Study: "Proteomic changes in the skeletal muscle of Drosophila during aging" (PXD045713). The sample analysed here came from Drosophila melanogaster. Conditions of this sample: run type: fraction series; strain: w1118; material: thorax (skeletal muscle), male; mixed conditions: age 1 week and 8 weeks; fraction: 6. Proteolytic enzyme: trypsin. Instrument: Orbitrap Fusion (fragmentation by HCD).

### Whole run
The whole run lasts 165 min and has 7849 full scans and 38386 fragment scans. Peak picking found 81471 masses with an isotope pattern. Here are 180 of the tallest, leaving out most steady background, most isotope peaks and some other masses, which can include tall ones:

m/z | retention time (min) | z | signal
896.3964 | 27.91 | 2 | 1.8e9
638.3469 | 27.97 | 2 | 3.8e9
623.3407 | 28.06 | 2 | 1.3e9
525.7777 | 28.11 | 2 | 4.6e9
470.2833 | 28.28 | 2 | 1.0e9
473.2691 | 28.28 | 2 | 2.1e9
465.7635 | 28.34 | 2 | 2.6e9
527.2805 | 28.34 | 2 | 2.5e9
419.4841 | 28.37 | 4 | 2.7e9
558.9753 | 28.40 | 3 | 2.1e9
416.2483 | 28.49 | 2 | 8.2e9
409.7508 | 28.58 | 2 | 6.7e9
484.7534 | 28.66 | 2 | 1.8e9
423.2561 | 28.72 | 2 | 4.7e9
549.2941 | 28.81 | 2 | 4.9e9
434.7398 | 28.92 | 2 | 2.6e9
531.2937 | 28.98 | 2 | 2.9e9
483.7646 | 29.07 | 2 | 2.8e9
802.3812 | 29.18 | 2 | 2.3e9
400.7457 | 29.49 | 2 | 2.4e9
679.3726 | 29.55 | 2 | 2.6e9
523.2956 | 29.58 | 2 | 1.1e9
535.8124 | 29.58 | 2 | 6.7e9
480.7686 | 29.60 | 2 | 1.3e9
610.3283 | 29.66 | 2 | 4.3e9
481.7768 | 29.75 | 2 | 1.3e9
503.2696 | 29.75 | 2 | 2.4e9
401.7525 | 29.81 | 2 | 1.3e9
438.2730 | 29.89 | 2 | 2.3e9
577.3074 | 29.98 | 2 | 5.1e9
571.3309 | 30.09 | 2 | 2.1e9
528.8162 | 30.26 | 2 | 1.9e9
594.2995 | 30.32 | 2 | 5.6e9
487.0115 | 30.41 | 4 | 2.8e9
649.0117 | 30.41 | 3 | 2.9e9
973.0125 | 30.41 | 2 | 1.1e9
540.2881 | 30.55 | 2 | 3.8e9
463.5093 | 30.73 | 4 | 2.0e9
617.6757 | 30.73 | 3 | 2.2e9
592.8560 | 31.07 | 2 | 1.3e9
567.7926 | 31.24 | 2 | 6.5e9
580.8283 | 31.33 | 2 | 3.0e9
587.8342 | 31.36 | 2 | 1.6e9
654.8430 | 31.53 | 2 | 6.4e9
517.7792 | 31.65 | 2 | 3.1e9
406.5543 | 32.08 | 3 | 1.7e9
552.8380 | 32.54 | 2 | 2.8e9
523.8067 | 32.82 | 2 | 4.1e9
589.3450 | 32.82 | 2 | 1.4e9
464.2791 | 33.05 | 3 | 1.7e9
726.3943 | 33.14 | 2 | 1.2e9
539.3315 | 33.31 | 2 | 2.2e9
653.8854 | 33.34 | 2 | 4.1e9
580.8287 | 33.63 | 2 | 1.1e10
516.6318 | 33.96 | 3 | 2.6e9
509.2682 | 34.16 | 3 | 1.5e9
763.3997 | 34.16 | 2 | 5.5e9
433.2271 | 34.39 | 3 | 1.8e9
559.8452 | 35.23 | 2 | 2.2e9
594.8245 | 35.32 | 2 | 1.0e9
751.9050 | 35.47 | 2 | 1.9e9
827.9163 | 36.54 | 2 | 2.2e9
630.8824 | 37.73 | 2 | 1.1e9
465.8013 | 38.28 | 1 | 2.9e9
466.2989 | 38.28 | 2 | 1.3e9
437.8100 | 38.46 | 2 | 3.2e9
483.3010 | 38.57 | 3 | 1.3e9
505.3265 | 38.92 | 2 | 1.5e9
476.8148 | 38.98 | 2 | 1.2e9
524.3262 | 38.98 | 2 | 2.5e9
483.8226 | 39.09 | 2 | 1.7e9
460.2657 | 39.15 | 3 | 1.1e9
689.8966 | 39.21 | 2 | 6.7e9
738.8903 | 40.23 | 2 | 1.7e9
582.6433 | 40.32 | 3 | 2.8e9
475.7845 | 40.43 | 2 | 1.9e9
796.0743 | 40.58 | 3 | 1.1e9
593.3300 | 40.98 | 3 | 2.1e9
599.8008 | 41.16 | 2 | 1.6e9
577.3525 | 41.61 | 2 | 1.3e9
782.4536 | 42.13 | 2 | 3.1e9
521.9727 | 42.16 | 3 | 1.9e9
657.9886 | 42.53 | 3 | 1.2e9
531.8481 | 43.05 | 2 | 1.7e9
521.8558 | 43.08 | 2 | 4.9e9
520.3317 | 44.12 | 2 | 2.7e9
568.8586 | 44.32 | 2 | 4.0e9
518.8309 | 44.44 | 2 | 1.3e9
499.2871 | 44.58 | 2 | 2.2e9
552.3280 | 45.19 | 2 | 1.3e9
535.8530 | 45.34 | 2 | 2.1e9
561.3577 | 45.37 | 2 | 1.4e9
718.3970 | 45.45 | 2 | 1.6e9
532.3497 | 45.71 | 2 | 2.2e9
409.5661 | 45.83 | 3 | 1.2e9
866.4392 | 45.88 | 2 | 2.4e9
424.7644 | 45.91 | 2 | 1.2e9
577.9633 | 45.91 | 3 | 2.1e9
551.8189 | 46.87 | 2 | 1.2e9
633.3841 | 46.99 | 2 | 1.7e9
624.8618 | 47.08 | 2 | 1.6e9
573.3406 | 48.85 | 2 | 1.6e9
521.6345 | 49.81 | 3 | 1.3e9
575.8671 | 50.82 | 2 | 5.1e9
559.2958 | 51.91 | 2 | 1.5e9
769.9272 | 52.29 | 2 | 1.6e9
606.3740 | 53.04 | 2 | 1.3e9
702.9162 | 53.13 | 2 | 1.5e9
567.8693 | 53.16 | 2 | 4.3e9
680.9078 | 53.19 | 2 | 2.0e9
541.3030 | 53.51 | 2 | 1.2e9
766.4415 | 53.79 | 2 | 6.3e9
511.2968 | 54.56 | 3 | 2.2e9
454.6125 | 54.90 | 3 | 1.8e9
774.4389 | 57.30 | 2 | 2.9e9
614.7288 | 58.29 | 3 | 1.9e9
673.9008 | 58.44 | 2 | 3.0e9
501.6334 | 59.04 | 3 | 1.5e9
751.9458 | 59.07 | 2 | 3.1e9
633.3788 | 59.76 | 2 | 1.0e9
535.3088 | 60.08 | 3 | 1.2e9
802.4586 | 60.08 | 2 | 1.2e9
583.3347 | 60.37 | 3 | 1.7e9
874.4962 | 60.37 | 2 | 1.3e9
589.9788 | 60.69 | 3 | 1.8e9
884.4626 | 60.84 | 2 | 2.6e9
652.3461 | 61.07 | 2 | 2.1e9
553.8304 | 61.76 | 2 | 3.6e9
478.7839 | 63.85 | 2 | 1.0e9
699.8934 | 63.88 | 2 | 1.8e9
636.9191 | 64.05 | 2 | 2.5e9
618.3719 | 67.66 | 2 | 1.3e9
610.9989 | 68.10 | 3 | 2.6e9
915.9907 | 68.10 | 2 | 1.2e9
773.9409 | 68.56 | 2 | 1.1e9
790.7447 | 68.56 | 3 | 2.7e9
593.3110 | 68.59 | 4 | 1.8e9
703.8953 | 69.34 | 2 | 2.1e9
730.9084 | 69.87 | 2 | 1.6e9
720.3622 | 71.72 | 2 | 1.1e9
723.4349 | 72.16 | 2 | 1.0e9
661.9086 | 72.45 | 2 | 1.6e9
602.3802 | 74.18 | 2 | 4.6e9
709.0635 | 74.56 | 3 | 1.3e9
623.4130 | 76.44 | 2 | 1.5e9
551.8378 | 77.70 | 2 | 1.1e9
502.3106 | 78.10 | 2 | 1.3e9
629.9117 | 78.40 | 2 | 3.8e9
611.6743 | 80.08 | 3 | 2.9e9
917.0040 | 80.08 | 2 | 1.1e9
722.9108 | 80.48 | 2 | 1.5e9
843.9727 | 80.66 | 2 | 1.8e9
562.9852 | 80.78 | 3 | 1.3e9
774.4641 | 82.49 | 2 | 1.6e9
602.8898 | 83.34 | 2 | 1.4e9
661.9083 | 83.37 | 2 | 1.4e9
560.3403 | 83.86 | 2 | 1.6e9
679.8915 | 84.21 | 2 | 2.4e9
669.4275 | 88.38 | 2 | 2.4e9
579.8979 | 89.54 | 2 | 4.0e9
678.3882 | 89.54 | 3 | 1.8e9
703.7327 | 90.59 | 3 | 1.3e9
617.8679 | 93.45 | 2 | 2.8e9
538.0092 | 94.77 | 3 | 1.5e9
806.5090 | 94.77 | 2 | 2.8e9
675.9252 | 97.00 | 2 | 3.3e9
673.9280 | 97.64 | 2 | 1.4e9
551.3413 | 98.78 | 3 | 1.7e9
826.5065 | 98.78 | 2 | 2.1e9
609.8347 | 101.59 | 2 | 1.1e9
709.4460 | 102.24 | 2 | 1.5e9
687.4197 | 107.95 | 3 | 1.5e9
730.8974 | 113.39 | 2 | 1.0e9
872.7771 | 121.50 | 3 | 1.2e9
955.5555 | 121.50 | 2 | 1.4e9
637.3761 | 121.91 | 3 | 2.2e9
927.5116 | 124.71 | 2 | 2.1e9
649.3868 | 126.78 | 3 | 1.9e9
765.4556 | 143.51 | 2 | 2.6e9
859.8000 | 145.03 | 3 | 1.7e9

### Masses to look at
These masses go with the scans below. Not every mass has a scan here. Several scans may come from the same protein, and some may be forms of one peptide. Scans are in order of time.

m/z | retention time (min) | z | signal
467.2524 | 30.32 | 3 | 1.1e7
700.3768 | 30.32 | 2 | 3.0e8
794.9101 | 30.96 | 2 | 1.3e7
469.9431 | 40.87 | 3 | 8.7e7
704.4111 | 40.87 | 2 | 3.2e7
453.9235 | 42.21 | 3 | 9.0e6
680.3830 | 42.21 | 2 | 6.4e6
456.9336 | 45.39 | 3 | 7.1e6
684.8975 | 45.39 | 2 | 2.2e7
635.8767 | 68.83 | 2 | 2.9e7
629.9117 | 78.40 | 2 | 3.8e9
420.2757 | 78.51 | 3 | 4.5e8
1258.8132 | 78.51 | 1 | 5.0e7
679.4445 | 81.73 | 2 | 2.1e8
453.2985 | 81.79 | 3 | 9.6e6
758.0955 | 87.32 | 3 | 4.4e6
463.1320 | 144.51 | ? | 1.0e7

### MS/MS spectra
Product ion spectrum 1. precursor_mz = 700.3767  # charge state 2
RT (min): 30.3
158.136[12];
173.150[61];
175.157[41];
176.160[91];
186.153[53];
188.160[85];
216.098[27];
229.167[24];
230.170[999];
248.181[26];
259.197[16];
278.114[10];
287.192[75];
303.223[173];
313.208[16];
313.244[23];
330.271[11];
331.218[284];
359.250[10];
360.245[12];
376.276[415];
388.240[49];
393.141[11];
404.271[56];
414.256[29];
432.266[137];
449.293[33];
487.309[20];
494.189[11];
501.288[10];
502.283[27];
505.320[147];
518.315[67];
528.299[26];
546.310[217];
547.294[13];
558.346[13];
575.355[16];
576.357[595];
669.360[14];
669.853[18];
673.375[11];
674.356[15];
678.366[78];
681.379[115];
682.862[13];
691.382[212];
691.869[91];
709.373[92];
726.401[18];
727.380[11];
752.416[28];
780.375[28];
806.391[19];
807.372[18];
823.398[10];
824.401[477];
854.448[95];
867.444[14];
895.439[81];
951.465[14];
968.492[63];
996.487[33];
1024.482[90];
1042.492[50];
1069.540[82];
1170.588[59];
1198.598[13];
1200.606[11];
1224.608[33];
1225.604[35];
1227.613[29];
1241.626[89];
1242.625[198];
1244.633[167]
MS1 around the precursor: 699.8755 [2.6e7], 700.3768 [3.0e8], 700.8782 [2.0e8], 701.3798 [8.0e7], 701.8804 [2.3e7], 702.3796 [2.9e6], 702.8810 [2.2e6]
ID: [+229.1629]-TTNYDAEK[+229.1629]
Probability correct: 99%
Protein: a variant or close relative of Mf5 protein (Mf, Q9VFC7)
Fragment ions:
y1 376.276
y2 505.320
y3 576.357
y4 691.382
y5 854.448
y6 968.492
y7 1069.540
b1 331.218
b2 432.266
b3 546.310
b4 709.373
b5 824.401
b6 895.439
b7 1024.482
y1-17 359.250
y2-18 487.309
y3-18 558.346
y4-18 673.375
y4-17 674.356
y6-17 951.465
b2-18 414.256
b3-18 528.299
b5-18 806.391
b5-17 807.372
a1 303.223
a2 404.271
a3 518.315
a4 681.379
a6 867.444
a7 996.487
p-17(2+) 691.869
int. TN 216.098
int. NY 278.114
int. NYD 393.141
int. TNYD 494.189
intact tag 230.170

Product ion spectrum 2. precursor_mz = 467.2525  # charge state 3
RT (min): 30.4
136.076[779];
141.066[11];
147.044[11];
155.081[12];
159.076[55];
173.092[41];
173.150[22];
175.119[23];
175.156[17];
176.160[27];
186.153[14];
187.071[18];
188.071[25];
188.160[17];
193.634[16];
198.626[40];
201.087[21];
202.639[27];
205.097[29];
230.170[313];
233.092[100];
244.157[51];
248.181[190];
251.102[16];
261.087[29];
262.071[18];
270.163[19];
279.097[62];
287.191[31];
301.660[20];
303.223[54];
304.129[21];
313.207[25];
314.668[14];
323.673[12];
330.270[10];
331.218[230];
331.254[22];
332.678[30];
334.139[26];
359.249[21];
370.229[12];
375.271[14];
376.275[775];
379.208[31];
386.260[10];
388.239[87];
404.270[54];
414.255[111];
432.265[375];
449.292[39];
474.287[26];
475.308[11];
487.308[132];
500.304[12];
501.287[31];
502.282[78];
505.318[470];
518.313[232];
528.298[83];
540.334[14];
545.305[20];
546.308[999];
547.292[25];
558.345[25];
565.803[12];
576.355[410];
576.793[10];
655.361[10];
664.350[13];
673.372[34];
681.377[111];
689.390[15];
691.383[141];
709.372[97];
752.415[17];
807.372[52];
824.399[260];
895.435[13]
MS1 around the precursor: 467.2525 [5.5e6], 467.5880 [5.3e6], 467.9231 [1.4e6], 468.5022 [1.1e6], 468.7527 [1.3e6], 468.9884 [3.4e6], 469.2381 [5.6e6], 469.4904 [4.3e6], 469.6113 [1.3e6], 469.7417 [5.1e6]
Same neutral mass as scan 1, in a different charge state and at about the same time. Shared peaks include scan 1's b3, b4, b5, b6, y1, y2, y3 and y4.
ID: [+229.1629]-TTNYDAEK[+229.1629]
Probability correct: 99%
Protein: a variant or close relative of Mf5 protein (Mf, Q9VFC7)
Fragment ions:
y1 376.275
y2 505.318
y3 576.355
y4 691.383
b1 331.218
b2 432.265
b3 546.308
b4 709.372
b5 824.399
b6 895.435
y1-17 359.249
y2-18 487.308
y2-18(2+) 244.157
y3-18 558.345
y4-18 673.372
b2-18 414.255
b3-18 528.298
b5-17 807.372
a1 303.223
a2 404.270
a3 518.313
a4 681.377
int. DA-28 159.076
int. AE-28 173.092
int. DA 187.071
int. AE 201.087
int. YD-28 251.102
int. YD 279.097
imm(Y) 136.076
intact tag 230.170

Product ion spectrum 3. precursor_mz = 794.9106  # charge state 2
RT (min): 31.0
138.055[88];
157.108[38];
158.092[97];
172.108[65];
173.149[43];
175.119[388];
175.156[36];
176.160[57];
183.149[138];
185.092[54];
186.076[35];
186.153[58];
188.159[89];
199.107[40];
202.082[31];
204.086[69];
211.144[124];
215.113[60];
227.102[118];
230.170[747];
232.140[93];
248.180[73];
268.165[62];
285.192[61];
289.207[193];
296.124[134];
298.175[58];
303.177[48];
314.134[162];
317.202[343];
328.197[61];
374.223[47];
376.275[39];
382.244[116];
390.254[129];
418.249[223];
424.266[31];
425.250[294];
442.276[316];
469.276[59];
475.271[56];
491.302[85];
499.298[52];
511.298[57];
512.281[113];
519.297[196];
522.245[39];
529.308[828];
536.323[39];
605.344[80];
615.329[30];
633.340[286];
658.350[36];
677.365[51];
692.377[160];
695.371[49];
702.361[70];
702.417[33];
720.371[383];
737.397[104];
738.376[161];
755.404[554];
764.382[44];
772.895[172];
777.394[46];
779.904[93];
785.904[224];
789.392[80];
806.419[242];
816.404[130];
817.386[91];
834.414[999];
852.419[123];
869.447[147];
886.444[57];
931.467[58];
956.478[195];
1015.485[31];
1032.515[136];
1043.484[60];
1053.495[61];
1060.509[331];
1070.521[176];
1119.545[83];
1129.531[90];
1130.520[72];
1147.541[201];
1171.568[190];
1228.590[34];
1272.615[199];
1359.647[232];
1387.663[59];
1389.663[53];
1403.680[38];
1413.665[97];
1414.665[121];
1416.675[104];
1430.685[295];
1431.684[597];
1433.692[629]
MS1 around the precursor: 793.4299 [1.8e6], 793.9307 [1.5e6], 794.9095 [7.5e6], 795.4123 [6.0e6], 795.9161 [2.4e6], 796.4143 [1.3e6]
ID: [+229.1629]-STTNSNPESPLGR
Probability correct: 99%
Protein: Uncharacterized protein, isoform B (Dmel\CG2269, A1Z847)
Fragment ions:
y1 175.119
y2 232.140
y4 442.276
y5 529.308
y6 658.350
y7 755.404
y8 869.447
y9 956.478
y10 1070.521
y11 1171.568
y12 1272.615
b1 317.202
b2 418.249
b3 519.297
b4 633.340
b5 720.371
b6 834.414
b7 931.467
b8 1060.509
b9 1147.541
y1-18 157.108
y1-17 158.092
y2-17 215.113
y3-17 328.197
y4-18 424.266
y4-17 425.250
y5-18 511.298
y5-17 512.281
y7-18 737.397
y7-17 738.376
y8-17 852.419
y10-17 1053.495
b4-18 615.329
b5-18 702.361
b6-18 816.404
b6-17 817.386
b8-17 1043.484
b9-18 1129.531
b9-17 1130.520
a1 289.207
a2 390.254
a3 491.302
a4 605.344
a5 692.377
a6 806.419
a8 1032.515
a9 1119.545
p-18(2+) 785.904
int. PL-28 183.149
int. SP 185.092
int. PE-28 199.107
int. NS 202.082
int. PL 211.144
int. PE 227.102
int. PLG 268.165
int. PES-18 296.124
int. SPL 298.175
int. PES 314.134
intact tag 230.170

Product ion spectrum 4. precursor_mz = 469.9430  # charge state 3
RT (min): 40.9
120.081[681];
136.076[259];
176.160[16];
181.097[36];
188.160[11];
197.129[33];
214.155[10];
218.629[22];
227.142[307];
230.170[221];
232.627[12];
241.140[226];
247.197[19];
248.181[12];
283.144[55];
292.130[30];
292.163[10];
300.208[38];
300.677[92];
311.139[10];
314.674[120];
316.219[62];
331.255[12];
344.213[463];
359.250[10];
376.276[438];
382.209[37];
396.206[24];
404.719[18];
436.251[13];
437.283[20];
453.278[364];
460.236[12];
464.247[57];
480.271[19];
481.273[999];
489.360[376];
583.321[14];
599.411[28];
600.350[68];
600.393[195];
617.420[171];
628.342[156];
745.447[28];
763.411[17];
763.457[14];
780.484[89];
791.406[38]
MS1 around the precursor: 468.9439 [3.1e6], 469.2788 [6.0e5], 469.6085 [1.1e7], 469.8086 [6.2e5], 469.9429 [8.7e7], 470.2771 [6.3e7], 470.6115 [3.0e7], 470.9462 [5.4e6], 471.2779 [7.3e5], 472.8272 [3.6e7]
ID: [+229.1629]-NHFYQLK[+229.1629]
Probability correct: 99%
Protein: Carnitine O-Acetyl-Transferase, isoform A (CRAT, Q9VI16)
Fragment ions:
y1 376.276
y2 489.360
y3 617.420
y4 780.484
b1 344.213
b2 481.273
b2(2+) 241.140
b3 628.342
b3(2+) 314.674
b4 791.406
b4(2+) 396.206
b5(2+) 460.236
y1-17 359.250
y3-18 599.411
y3-17 600.393
y4-17 763.457
b2-17 464.247
b2-17(2+) 232.627
a1 316.219
a2 453.278
a3 600.350
a4 763.411
int. FY-28 283.144
int. YQ 292.130
int. FY 311.139
imm(F) 120.081
imm(Y) 136.076
intact tag 230.170

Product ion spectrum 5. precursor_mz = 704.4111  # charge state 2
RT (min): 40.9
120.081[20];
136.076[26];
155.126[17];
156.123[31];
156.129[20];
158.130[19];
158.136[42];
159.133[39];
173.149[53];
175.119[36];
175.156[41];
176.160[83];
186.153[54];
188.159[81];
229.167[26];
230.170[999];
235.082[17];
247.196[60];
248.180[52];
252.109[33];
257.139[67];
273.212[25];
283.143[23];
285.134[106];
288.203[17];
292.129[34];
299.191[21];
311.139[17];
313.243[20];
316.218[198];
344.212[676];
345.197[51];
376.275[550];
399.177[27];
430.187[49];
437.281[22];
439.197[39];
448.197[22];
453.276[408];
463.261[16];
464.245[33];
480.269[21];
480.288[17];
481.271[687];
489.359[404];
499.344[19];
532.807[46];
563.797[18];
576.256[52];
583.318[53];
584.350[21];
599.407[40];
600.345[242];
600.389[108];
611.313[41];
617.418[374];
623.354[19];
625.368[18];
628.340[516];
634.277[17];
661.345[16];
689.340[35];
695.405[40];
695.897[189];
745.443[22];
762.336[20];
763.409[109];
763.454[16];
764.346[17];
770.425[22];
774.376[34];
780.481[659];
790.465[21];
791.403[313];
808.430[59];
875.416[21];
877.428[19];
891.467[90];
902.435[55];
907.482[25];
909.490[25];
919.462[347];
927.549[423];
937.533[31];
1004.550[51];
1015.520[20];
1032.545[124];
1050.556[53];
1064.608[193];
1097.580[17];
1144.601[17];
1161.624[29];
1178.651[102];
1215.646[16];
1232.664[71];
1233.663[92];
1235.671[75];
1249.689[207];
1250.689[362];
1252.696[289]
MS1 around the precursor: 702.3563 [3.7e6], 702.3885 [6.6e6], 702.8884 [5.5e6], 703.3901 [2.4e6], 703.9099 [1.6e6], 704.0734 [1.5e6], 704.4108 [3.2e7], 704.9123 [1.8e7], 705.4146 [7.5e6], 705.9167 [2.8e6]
Same neutral mass as scan 4, in a different charge state and at about the same time. The peaks in common include scan 4's b1, b2, b3, b4, y1, y2, y3 and y4.
ID: [+229.1629]-NHFYQLK[+229.1629]
Probability correct: 99%
Protein: Carnitine O-Acetyl-Transferase, isoform A (CRAT, Q9VI16)
Fragment ions:
y1 376.275
y2 489.359
y3 617.418
y4 780.481
y5 927.549
y6 1064.608
y6(2+) 532.807
b1 344.212
b2 481.271
b3 628.340
b4 791.403
b5 919.462
b6 1032.545
y3-18 599.407
y3-17 600.389
y4-17 763.454
b2-18 463.261
b2-17 464.245
b3-17 611.313
b4-17 774.376
b5-17 902.435
b6-17 1015.520
a1 316.218
a2 453.276
a3 600.345
a4 763.409
a5 891.467
a6 1004.550
p-18(2+) 695.405
p-17(2+) 695.897
int. HF-28 257.139
int. FY-28 283.143
int. HF 285.134
int. YQ 292.129
int. FY 311.139
int. FYQ 439.197
int. HFY 448.197
int. HFYQ 576.256
imm(F) 120.081
imm(Y) 136.076
intact tag 230.170

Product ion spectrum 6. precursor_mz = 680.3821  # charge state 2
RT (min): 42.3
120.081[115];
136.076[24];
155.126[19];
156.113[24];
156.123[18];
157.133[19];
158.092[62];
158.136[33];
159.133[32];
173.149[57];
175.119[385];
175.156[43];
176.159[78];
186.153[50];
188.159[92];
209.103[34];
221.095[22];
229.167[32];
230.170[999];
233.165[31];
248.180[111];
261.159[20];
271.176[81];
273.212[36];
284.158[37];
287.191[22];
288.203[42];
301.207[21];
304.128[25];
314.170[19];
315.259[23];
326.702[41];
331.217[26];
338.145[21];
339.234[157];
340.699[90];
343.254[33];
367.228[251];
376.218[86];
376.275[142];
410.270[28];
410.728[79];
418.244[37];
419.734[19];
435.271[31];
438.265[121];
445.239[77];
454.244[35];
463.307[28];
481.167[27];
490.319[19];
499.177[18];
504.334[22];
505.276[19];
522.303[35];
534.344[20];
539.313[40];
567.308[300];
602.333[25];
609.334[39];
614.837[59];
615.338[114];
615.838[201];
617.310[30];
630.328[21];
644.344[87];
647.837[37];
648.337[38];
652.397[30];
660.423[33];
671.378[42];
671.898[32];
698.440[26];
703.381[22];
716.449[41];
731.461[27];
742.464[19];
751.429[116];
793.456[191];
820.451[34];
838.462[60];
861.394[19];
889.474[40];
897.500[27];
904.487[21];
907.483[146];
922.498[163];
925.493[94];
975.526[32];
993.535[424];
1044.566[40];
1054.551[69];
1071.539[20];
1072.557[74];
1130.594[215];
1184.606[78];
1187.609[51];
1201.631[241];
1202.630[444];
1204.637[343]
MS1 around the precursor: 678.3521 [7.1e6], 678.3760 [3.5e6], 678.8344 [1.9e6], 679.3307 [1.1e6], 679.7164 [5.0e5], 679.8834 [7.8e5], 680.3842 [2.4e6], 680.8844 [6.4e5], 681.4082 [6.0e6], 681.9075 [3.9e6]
ID: [+229.1629]-HAEIASSFIR
Probability correct: 99%
Protein: GEO11443p1 (UQCR-6.4, Q500Y7)
Fragment ions:
y1 175.119
y2 288.203
y3 435.271
y4 522.303
y5 609.334
y7 793.456
y8 922.498
y9 993.535
b1 367.228
b2 438.265
b3 567.308
b5 751.429
b5(2+) 376.218
b6 838.462
b6(2+) 419.734
b7 925.493
b8 1072.557
y1-17 158.092
y2-17 271.176
y3-17 418.244
y4-17 505.276
y8-18 904.487
y9-18 975.526
b6-18 820.451
b6-18(2+) 410.728
b7-18 907.483
b7-18(2+) 454.244
b8-18 1054.551
a1 339.234
a2 410.270
a3 539.313
a7 897.500
a8 1044.566
p-18(2+) 671.378
int. FI-28 233.165
int. FI 261.159
int. AEI 314.170
imm(F) 120.081
intact tag 230.170

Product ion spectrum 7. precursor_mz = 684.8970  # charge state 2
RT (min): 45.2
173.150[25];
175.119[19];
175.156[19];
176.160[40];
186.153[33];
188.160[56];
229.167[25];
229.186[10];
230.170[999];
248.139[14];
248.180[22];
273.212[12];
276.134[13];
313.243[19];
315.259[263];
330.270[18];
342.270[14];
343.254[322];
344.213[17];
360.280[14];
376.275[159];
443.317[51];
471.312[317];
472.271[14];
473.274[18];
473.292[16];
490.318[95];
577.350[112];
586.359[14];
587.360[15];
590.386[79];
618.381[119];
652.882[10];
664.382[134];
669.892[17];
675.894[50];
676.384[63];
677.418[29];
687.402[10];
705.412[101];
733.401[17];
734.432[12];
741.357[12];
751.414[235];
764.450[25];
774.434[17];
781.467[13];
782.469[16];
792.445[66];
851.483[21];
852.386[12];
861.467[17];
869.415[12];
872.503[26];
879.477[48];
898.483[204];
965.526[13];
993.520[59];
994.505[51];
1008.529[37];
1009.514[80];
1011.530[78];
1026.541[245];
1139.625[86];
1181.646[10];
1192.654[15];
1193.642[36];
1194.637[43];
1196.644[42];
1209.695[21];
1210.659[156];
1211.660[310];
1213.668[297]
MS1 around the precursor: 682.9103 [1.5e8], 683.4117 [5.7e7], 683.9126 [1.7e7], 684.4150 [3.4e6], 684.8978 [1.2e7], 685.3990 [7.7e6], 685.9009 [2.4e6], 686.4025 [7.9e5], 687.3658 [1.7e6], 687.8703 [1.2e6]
ID: [+229.1629]-IQFSSSNK[+229.1629]
Probability correct: 99%
Protein: Carnitine O-Acetyl-Transferase, isoform A (CRAT, Q9VI16)
Fragment ions:
y1 376.275
y2 490.318
y3 577.350
y4 664.382
y5 751.414
y6 898.483
y7 1026.541
b1 343.254
b2 471.312
b3 618.381
b4 705.412
b5 792.445
b6 879.477
b7 993.520
y2-17 473.292
y5-18 733.401
y7-18 1008.529
y7-17 1009.514
b4-18 687.402
b5-18 774.434
b6-18 861.467
a1 315.259
a2 443.317
a3 590.386
a4 677.418
a5 764.450
a6 851.483
a7 965.526
p-18(2+) 675.894
p-17(2+) 676.384
int. QF-28 248.139
int. QF 276.134
intact tag 230.170

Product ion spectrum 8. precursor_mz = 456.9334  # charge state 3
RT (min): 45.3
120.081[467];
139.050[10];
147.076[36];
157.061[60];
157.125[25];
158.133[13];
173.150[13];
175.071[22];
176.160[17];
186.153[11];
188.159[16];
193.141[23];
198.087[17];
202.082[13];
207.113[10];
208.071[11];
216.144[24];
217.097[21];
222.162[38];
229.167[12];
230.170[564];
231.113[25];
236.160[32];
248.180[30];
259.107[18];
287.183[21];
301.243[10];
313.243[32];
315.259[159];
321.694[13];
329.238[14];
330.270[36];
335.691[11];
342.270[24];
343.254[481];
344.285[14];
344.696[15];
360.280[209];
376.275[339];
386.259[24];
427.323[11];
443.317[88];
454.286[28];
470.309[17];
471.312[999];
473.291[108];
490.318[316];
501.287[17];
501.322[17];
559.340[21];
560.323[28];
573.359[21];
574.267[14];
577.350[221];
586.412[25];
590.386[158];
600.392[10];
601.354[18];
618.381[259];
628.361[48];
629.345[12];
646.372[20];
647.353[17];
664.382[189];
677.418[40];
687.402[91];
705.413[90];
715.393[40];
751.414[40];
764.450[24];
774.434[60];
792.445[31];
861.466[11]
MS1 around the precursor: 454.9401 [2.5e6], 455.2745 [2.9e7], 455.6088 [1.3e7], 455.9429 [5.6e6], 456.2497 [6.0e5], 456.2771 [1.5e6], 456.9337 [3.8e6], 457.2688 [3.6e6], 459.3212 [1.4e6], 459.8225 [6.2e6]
The same neutral mass as scan 7, at another charge and at about the same time. The peaks in common include that scan's b3, b4, b5, y1, y2, y3, y4 and y5.
ID: [+229.1629]-IQFSSSNK[+229.1629]
Probability correct: 99%
Protein: Carnitine O-Acetyl-Transferase, isoform A (CRAT, Q9VI16)
Fragment ions:
y1 376.275
y2 490.318
y3 577.350
y4 664.382
y5 751.414
b1 343.254
b2 471.312
b3 618.381
b4 705.413
b5 792.445
y2-17 473.291
y3-18 559.340
y3-17 560.323
y4-18 646.372
y4-17 647.353
b2-17 454.286
b3-17 601.354
b4-18 687.402
b5-18 774.434
b6-18 861.466
a1 315.259
a2 443.317
a3 590.386
a4 677.418
a5 764.450
int. SS-28 147.076
int. SS-18 157.061
int. SS 175.071
int. SN 202.082
imm(F) 120.081
intact tag 230.170

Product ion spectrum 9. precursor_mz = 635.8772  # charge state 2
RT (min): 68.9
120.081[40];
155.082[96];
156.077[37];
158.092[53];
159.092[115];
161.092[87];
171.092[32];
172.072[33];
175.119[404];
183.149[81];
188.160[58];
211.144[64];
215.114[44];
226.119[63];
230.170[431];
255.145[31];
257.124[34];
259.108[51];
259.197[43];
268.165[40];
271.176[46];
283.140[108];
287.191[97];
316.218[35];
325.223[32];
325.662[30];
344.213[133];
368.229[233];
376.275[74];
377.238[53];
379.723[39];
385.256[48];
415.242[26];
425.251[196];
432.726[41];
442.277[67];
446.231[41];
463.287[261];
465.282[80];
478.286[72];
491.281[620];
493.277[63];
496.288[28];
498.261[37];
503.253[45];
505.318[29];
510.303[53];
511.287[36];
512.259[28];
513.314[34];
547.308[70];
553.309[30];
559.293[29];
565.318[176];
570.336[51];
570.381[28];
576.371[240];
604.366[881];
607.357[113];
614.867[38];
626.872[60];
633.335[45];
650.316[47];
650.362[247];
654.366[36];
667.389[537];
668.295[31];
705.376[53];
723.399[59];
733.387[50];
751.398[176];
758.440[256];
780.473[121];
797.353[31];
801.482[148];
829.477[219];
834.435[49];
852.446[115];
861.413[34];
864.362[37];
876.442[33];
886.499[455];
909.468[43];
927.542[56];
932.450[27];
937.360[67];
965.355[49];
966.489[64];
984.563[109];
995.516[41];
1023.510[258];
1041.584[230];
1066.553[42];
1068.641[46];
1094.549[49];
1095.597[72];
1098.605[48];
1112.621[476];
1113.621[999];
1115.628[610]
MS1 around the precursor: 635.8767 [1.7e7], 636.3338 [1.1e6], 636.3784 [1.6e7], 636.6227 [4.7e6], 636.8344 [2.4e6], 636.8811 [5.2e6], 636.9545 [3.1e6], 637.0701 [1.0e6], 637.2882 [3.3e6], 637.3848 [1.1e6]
ID: [+229.1629]-GGFLPGAGPLR
Probability correct: 99%
Protein: GM14617p (Mccc1, Q9V9T5)
Fragment ions:
y1 175.119
y3 385.256
y4 442.277
y5 513.314
y6 570.336
y7 667.389
y8 780.473
y9 927.542
y10 984.563
b1 287.191
b2 344.213
b3 491.281
b4 604.366
b6 758.440
b7 829.477
b8 886.499
y1-17 158.092
y2-17 271.176
y3-17 368.229
y4-17 425.251
y5-17 496.288
y6-17 553.309
y7-17 650.362
a1 259.197
a2 316.218
a3 463.287
a4 576.371
a7 801.482
p-18(2+) 626.872
int. PG 155.082
int. LP-28 183.149
int. LP 211.144
int. PGA 226.119
int. LPG 268.165
int. PGAG 283.140
int. PGAGPL 493.277
imm(F) 120.081
intact tag 230.170

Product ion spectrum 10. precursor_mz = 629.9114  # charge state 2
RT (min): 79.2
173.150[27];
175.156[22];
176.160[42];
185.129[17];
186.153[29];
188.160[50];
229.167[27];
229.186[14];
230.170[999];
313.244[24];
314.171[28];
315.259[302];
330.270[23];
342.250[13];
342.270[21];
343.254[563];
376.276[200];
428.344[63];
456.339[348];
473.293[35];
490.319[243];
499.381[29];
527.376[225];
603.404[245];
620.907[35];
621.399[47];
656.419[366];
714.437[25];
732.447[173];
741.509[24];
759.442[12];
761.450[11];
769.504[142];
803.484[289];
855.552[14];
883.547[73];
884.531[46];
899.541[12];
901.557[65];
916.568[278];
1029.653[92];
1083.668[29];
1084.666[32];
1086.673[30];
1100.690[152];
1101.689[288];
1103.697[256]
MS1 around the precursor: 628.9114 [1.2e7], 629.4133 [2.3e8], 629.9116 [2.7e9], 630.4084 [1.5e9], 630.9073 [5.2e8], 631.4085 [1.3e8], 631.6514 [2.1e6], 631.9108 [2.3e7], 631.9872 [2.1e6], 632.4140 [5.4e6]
ID: [+229.1629]-LLAELNK[+229.1629]
Probability correct: 99%
Protein: Mf5 protein (Mf, Q9VFC7)
Fragment ions:
y1 376.276
y2 490.319
y3 603.404
y4 732.447
y5 803.484
y6 916.568
b1 343.254
b2 456.339
b3 527.376
b4 656.419
b5 769.504
b6 883.547
y2-17 473.293
y4-18 714.437
y6-17 899.541
a1 315.259
a2 428.344
a3 499.381
a5 741.509
a6 855.552
p-18(2+) 620.907
p-17(2+) 621.399
int. LA 185.129
int. LAE 314.171
intact tag 230.170

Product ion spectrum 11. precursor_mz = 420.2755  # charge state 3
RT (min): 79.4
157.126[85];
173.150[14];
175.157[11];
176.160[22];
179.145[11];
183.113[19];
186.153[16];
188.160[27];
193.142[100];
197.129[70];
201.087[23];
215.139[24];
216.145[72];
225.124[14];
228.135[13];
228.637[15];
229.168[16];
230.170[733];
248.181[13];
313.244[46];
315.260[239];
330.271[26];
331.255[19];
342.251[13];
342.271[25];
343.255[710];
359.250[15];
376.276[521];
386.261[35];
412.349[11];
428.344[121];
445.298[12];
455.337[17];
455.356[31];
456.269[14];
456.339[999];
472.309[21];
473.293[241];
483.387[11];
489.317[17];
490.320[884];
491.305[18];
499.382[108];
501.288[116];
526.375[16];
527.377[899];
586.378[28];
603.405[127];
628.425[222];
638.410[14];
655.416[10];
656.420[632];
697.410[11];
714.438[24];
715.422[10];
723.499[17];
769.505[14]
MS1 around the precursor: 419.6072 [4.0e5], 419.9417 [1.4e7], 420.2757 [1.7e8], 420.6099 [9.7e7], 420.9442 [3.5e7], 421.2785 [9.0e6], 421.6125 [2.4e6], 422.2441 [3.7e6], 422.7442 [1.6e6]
Same neutral mass as scan 10, at another charge and at about the same time. The peaks in common include that scan's b1, b2, b3, b4, b5, y1, y2 and y3.
ID: [+229.1629]-LLAELNK[+229.1629]
Probability correct: 99%
Protein: Mf5 protein (Mf, Q9VFC7)
Fragment ions:
y1 376.276
y2 490.320
y3 603.405
b1 343.255
b2 456.339
b3 527.377
b4 656.420
b5 769.505
y1-17 359.250
y2-18 472.309
y2-17 473.293
y3-17 586.378
y4-18 714.438
y4-17 715.422
b4-18 638.410
a1 315.260
a2 428.344
a3 499.382
a4 628.425
int. AE 201.087
int. LN 228.135
intact tag 230.170

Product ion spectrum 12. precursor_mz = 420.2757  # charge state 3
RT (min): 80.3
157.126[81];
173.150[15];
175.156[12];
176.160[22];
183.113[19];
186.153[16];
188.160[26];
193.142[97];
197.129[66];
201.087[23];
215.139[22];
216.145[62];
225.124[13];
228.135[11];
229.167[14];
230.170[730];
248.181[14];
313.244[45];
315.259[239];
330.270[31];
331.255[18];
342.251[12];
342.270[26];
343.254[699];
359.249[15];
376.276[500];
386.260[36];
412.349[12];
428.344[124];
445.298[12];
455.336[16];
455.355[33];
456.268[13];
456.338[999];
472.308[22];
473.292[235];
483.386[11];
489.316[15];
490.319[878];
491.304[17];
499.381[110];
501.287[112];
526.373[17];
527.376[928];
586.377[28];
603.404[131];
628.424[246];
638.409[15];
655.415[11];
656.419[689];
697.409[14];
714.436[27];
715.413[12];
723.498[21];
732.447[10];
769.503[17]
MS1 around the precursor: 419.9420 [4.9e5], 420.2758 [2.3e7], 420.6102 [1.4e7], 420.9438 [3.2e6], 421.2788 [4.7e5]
Same precursor as scan 11. The peaks in common include that scan's b1, b2, b3, b4, b5, y1, y2 and y3.
ID: [+229.1629]-LLAELNK[+229.1629]
Probability correct: 99%
Protein: Mf5 protein (Mf, Q9VFC7)
Fragment ions:
y1 376.276
y2 490.319
y3 603.404
y4 732.447
b1 343.254
b2 456.338
b3 527.376
b4 656.419
b5 769.503
y1-17 359.249
y2-18 472.308
y2-17 473.292
y3-17 586.377
y4-18 714.436
y4-17 715.413
b4-18 638.409
a1 315.259
a2 428.344
a3 499.381
a4 628.424
int. AE 201.087
int. LN 228.135
intact tag 230.170

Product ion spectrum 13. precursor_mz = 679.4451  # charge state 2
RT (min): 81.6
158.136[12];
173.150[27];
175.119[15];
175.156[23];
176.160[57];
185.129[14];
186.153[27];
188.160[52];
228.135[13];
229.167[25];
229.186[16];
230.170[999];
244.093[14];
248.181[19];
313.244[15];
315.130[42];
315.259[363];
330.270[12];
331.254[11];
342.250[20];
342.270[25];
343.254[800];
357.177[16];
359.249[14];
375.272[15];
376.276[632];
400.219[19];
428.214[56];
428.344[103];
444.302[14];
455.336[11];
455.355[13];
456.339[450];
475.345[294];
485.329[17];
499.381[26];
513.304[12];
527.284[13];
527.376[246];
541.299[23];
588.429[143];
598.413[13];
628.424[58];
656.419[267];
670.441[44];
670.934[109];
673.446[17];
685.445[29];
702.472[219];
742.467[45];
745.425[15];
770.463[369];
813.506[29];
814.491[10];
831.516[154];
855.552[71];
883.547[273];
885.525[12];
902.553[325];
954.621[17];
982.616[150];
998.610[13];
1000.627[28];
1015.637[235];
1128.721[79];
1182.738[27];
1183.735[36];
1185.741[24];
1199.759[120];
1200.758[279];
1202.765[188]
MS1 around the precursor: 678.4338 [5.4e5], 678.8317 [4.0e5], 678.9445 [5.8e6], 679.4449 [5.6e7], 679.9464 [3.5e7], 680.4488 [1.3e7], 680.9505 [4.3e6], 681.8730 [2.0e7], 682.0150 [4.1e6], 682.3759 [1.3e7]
ID: [+229.1629]-LIAENLVK[+229.1629]
Probability correct: 99%
Protein: GM14349p (anon-WO0153538.36, Q9VAC1)
Fragment ions:
y1 376.276
y2 475.345
y3 588.429
y4 702.472
y5 831.516
y6 902.553
y7 1015.637
b1 343.254
b2 456.339
b3 527.376
b4 656.419
b5 770.463
b6 883.547
b7 982.616
y1-17 359.249
y4-17 685.445
y5-18 813.506
y5-17 814.491
y6-17 885.525
y7-17 998.610
a1 315.259
a2 428.344
a3 499.381
a4 628.424
a5 742.467
a6 855.552
a7 954.621
p-18(2+) 670.441
p-17(2+) 670.934
int. IA 185.129
int. NL 228.135
int. EN 244.093
int. AEN 315.130
int. ENL 357.177
int. IAEN 428.214
intact tag 230.170

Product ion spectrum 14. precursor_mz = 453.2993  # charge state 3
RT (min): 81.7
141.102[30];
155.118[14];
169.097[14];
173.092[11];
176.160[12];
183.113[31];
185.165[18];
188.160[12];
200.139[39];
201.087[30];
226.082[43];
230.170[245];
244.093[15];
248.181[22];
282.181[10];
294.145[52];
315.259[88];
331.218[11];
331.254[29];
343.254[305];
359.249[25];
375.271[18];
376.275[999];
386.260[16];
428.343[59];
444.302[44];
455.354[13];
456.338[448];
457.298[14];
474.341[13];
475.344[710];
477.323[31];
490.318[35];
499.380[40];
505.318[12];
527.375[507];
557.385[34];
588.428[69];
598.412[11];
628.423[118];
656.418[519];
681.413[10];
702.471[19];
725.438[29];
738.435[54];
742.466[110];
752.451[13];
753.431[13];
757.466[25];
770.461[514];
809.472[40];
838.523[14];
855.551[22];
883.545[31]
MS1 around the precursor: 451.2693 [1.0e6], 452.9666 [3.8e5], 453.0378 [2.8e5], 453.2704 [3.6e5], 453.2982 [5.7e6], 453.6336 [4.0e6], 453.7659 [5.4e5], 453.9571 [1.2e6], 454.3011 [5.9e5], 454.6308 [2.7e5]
The same neutral mass as scan 13, in a different charge state and at about the same time. The peaks in common include that scan's b3, b4, b5, b6, y1, y2, y3 and y4.
ID: [+229.1629]-LIAENLVK[+229.1629]
Probability correct: 99%
Protein: GM14349p (anon-WO0153538.36, Q9VAC1)
Fragment ions:
y1 376.275
y2 475.344
y3 588.428
y4 702.471
b1 343.254
b2 456.338
b3 527.375
b4 656.418
b5 770.461
b6 883.545
y1-17 359.249
b5-18 752.451
b5-17 753.431
a1 315.259
a2 428.343
a3 499.380
a4 628.423
a5 742.466
a6 855.551
int. AE-28 173.092
int. AE 201.087
int. EN-18 226.082
int. EN 244.093
intact tag 230.170

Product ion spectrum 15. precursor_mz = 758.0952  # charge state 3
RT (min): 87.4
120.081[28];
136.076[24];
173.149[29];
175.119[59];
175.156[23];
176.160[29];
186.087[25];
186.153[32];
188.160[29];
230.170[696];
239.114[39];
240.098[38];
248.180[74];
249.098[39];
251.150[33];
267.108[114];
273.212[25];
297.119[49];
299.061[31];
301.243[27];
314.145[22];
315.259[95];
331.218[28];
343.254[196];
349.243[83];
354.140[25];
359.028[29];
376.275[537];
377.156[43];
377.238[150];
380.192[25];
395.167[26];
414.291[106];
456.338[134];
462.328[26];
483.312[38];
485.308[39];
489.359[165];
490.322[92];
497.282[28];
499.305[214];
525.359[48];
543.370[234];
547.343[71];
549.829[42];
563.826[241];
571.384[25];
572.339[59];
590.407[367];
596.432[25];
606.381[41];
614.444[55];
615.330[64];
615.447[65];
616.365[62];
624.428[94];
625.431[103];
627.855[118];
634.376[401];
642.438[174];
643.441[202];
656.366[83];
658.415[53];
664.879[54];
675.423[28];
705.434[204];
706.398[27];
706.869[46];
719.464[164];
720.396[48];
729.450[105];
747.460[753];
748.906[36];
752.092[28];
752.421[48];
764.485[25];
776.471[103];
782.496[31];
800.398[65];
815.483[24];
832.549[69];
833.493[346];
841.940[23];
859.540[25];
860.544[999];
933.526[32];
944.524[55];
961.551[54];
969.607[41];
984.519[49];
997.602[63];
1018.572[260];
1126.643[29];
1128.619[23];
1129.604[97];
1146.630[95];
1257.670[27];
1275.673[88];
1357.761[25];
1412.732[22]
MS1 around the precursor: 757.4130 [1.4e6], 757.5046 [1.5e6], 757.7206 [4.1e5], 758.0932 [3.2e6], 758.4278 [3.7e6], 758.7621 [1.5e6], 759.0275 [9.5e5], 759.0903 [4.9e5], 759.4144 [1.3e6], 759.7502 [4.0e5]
ID: [+229.1629]-FIGSLLHEQGQGADTIK[+229.1629]
Probability correct: 99%
Protein: Elongator complex protein 5 (Elp5, Q24050)
Fragment ions:
y1 376.275
y2 489.359
y3 590.407
y4 705.434
y5 776.471
y6 833.493
y7 961.551
y8 1018.572
y9 1146.630
y10 1275.673
y11 1412.732
y11(2+) 706.869
b1 377.238
b2 490.322
b3 547.343
b4 634.376
b5 747.460
b6 860.544
b7 997.602
b7(2+) 499.305
b8 1126.643
b8(2+) 563.826
b9(2+) 627.855
b10(2+) 656.366
b11(2+) 720.396
b12(2+) 748.906
b14(2+) 841.940
y6-18 815.483
y7-17 944.524
y9-18 1128.619
y9-17 1129.604
y10-18 1257.670
b4-18 616.365
b5-18 729.450
a1 349.243
a2 462.328
a4 606.381
a5 719.464
a6 832.549
a7 969.607
p-18(3+) 752.092
p-17(3+) 752.421
int. QG 186.087
int. HE-28 239.114
int. HE-18 249.098
int. LH 251.150
int. HE 267.108
int. QGQ 314.145
int. HEQ-18 377.156
int. LHE 380.192
int. HEQ 395.167
imm(F) 120.081
intact tag 230.170

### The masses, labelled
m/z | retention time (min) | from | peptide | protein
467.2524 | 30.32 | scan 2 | [+229.1629]-TTNYDAEK[+229.1629] | a variant or close relative of Mf5 protein (Q9VFC7)
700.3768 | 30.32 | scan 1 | [+229.1629]-TTNYDAEK[+229.1629] | a variant or close relative of Mf5 protein (Q9VFC7)
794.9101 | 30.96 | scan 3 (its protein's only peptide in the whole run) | [+229.1629]-STTNSNPESPLGR | Uncharacterized protein, isoform B (A1Z847) (rests on one peptide)
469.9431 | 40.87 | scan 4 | [+229.1629]-NHFYQLK[+229.1629] | CRAT
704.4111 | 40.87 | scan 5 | [+229.1629]-NHFYQLK[+229.1629] | CRAT
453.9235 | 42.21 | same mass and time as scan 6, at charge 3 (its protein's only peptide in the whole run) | [+229.1629]-HAEIASSFIR | UQCR-6.4 (rests on one peptide)
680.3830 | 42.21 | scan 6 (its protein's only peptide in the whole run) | [+229.1629]-HAEIASSFIR | UQCR-6.4 (rests on one peptide)
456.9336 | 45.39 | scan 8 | [+229.1629]-IQFSSSNK[+229.1629] | CRAT
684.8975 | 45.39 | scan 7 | [+229.1629]-IQFSSSNK[+229.1629] | CRAT
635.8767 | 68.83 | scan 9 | [+229.1629]-GGFLPGAGPLR | Mccc1
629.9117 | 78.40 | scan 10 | [+229.1629]-LLAELNK[+229.1629] | Mf5 protein (Q9VFC7)
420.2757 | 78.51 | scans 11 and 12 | [+229.1629]-LLAELNK[+229.1629] | Mf5 protein (Q9VFC7)
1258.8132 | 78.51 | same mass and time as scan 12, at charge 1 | [+229.1629]-LLAELNK[+229.1629] | Mf5 protein (Q9VFC7)
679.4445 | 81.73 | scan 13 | [+229.1629]-LIAENLVK[+229.1629] | GM14349p (Q9VAC1)
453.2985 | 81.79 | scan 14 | [+229.1629]-LIAENLVK[+229.1629] | GM14349p (Q9VAC1)
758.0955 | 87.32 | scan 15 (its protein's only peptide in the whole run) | [+229.1629]-FIGSLLHEQGQGADTIK[+229.1629] | Elp5 (rests on one peptide)
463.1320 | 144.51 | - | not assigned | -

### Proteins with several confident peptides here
- Scans 1, 2, 10, 11 and 12: 2 peptides of Mf5 protein (Mf, Q9VFC7) or of its close relatives.
- Scans 4, 5, 7 and 8: 2 peptides of Carnitine O-Acetyl-Transferase, isoform A (CRAT, Q9VI16). These scans cover residues 242-248 and 413-420 of its 662 residues.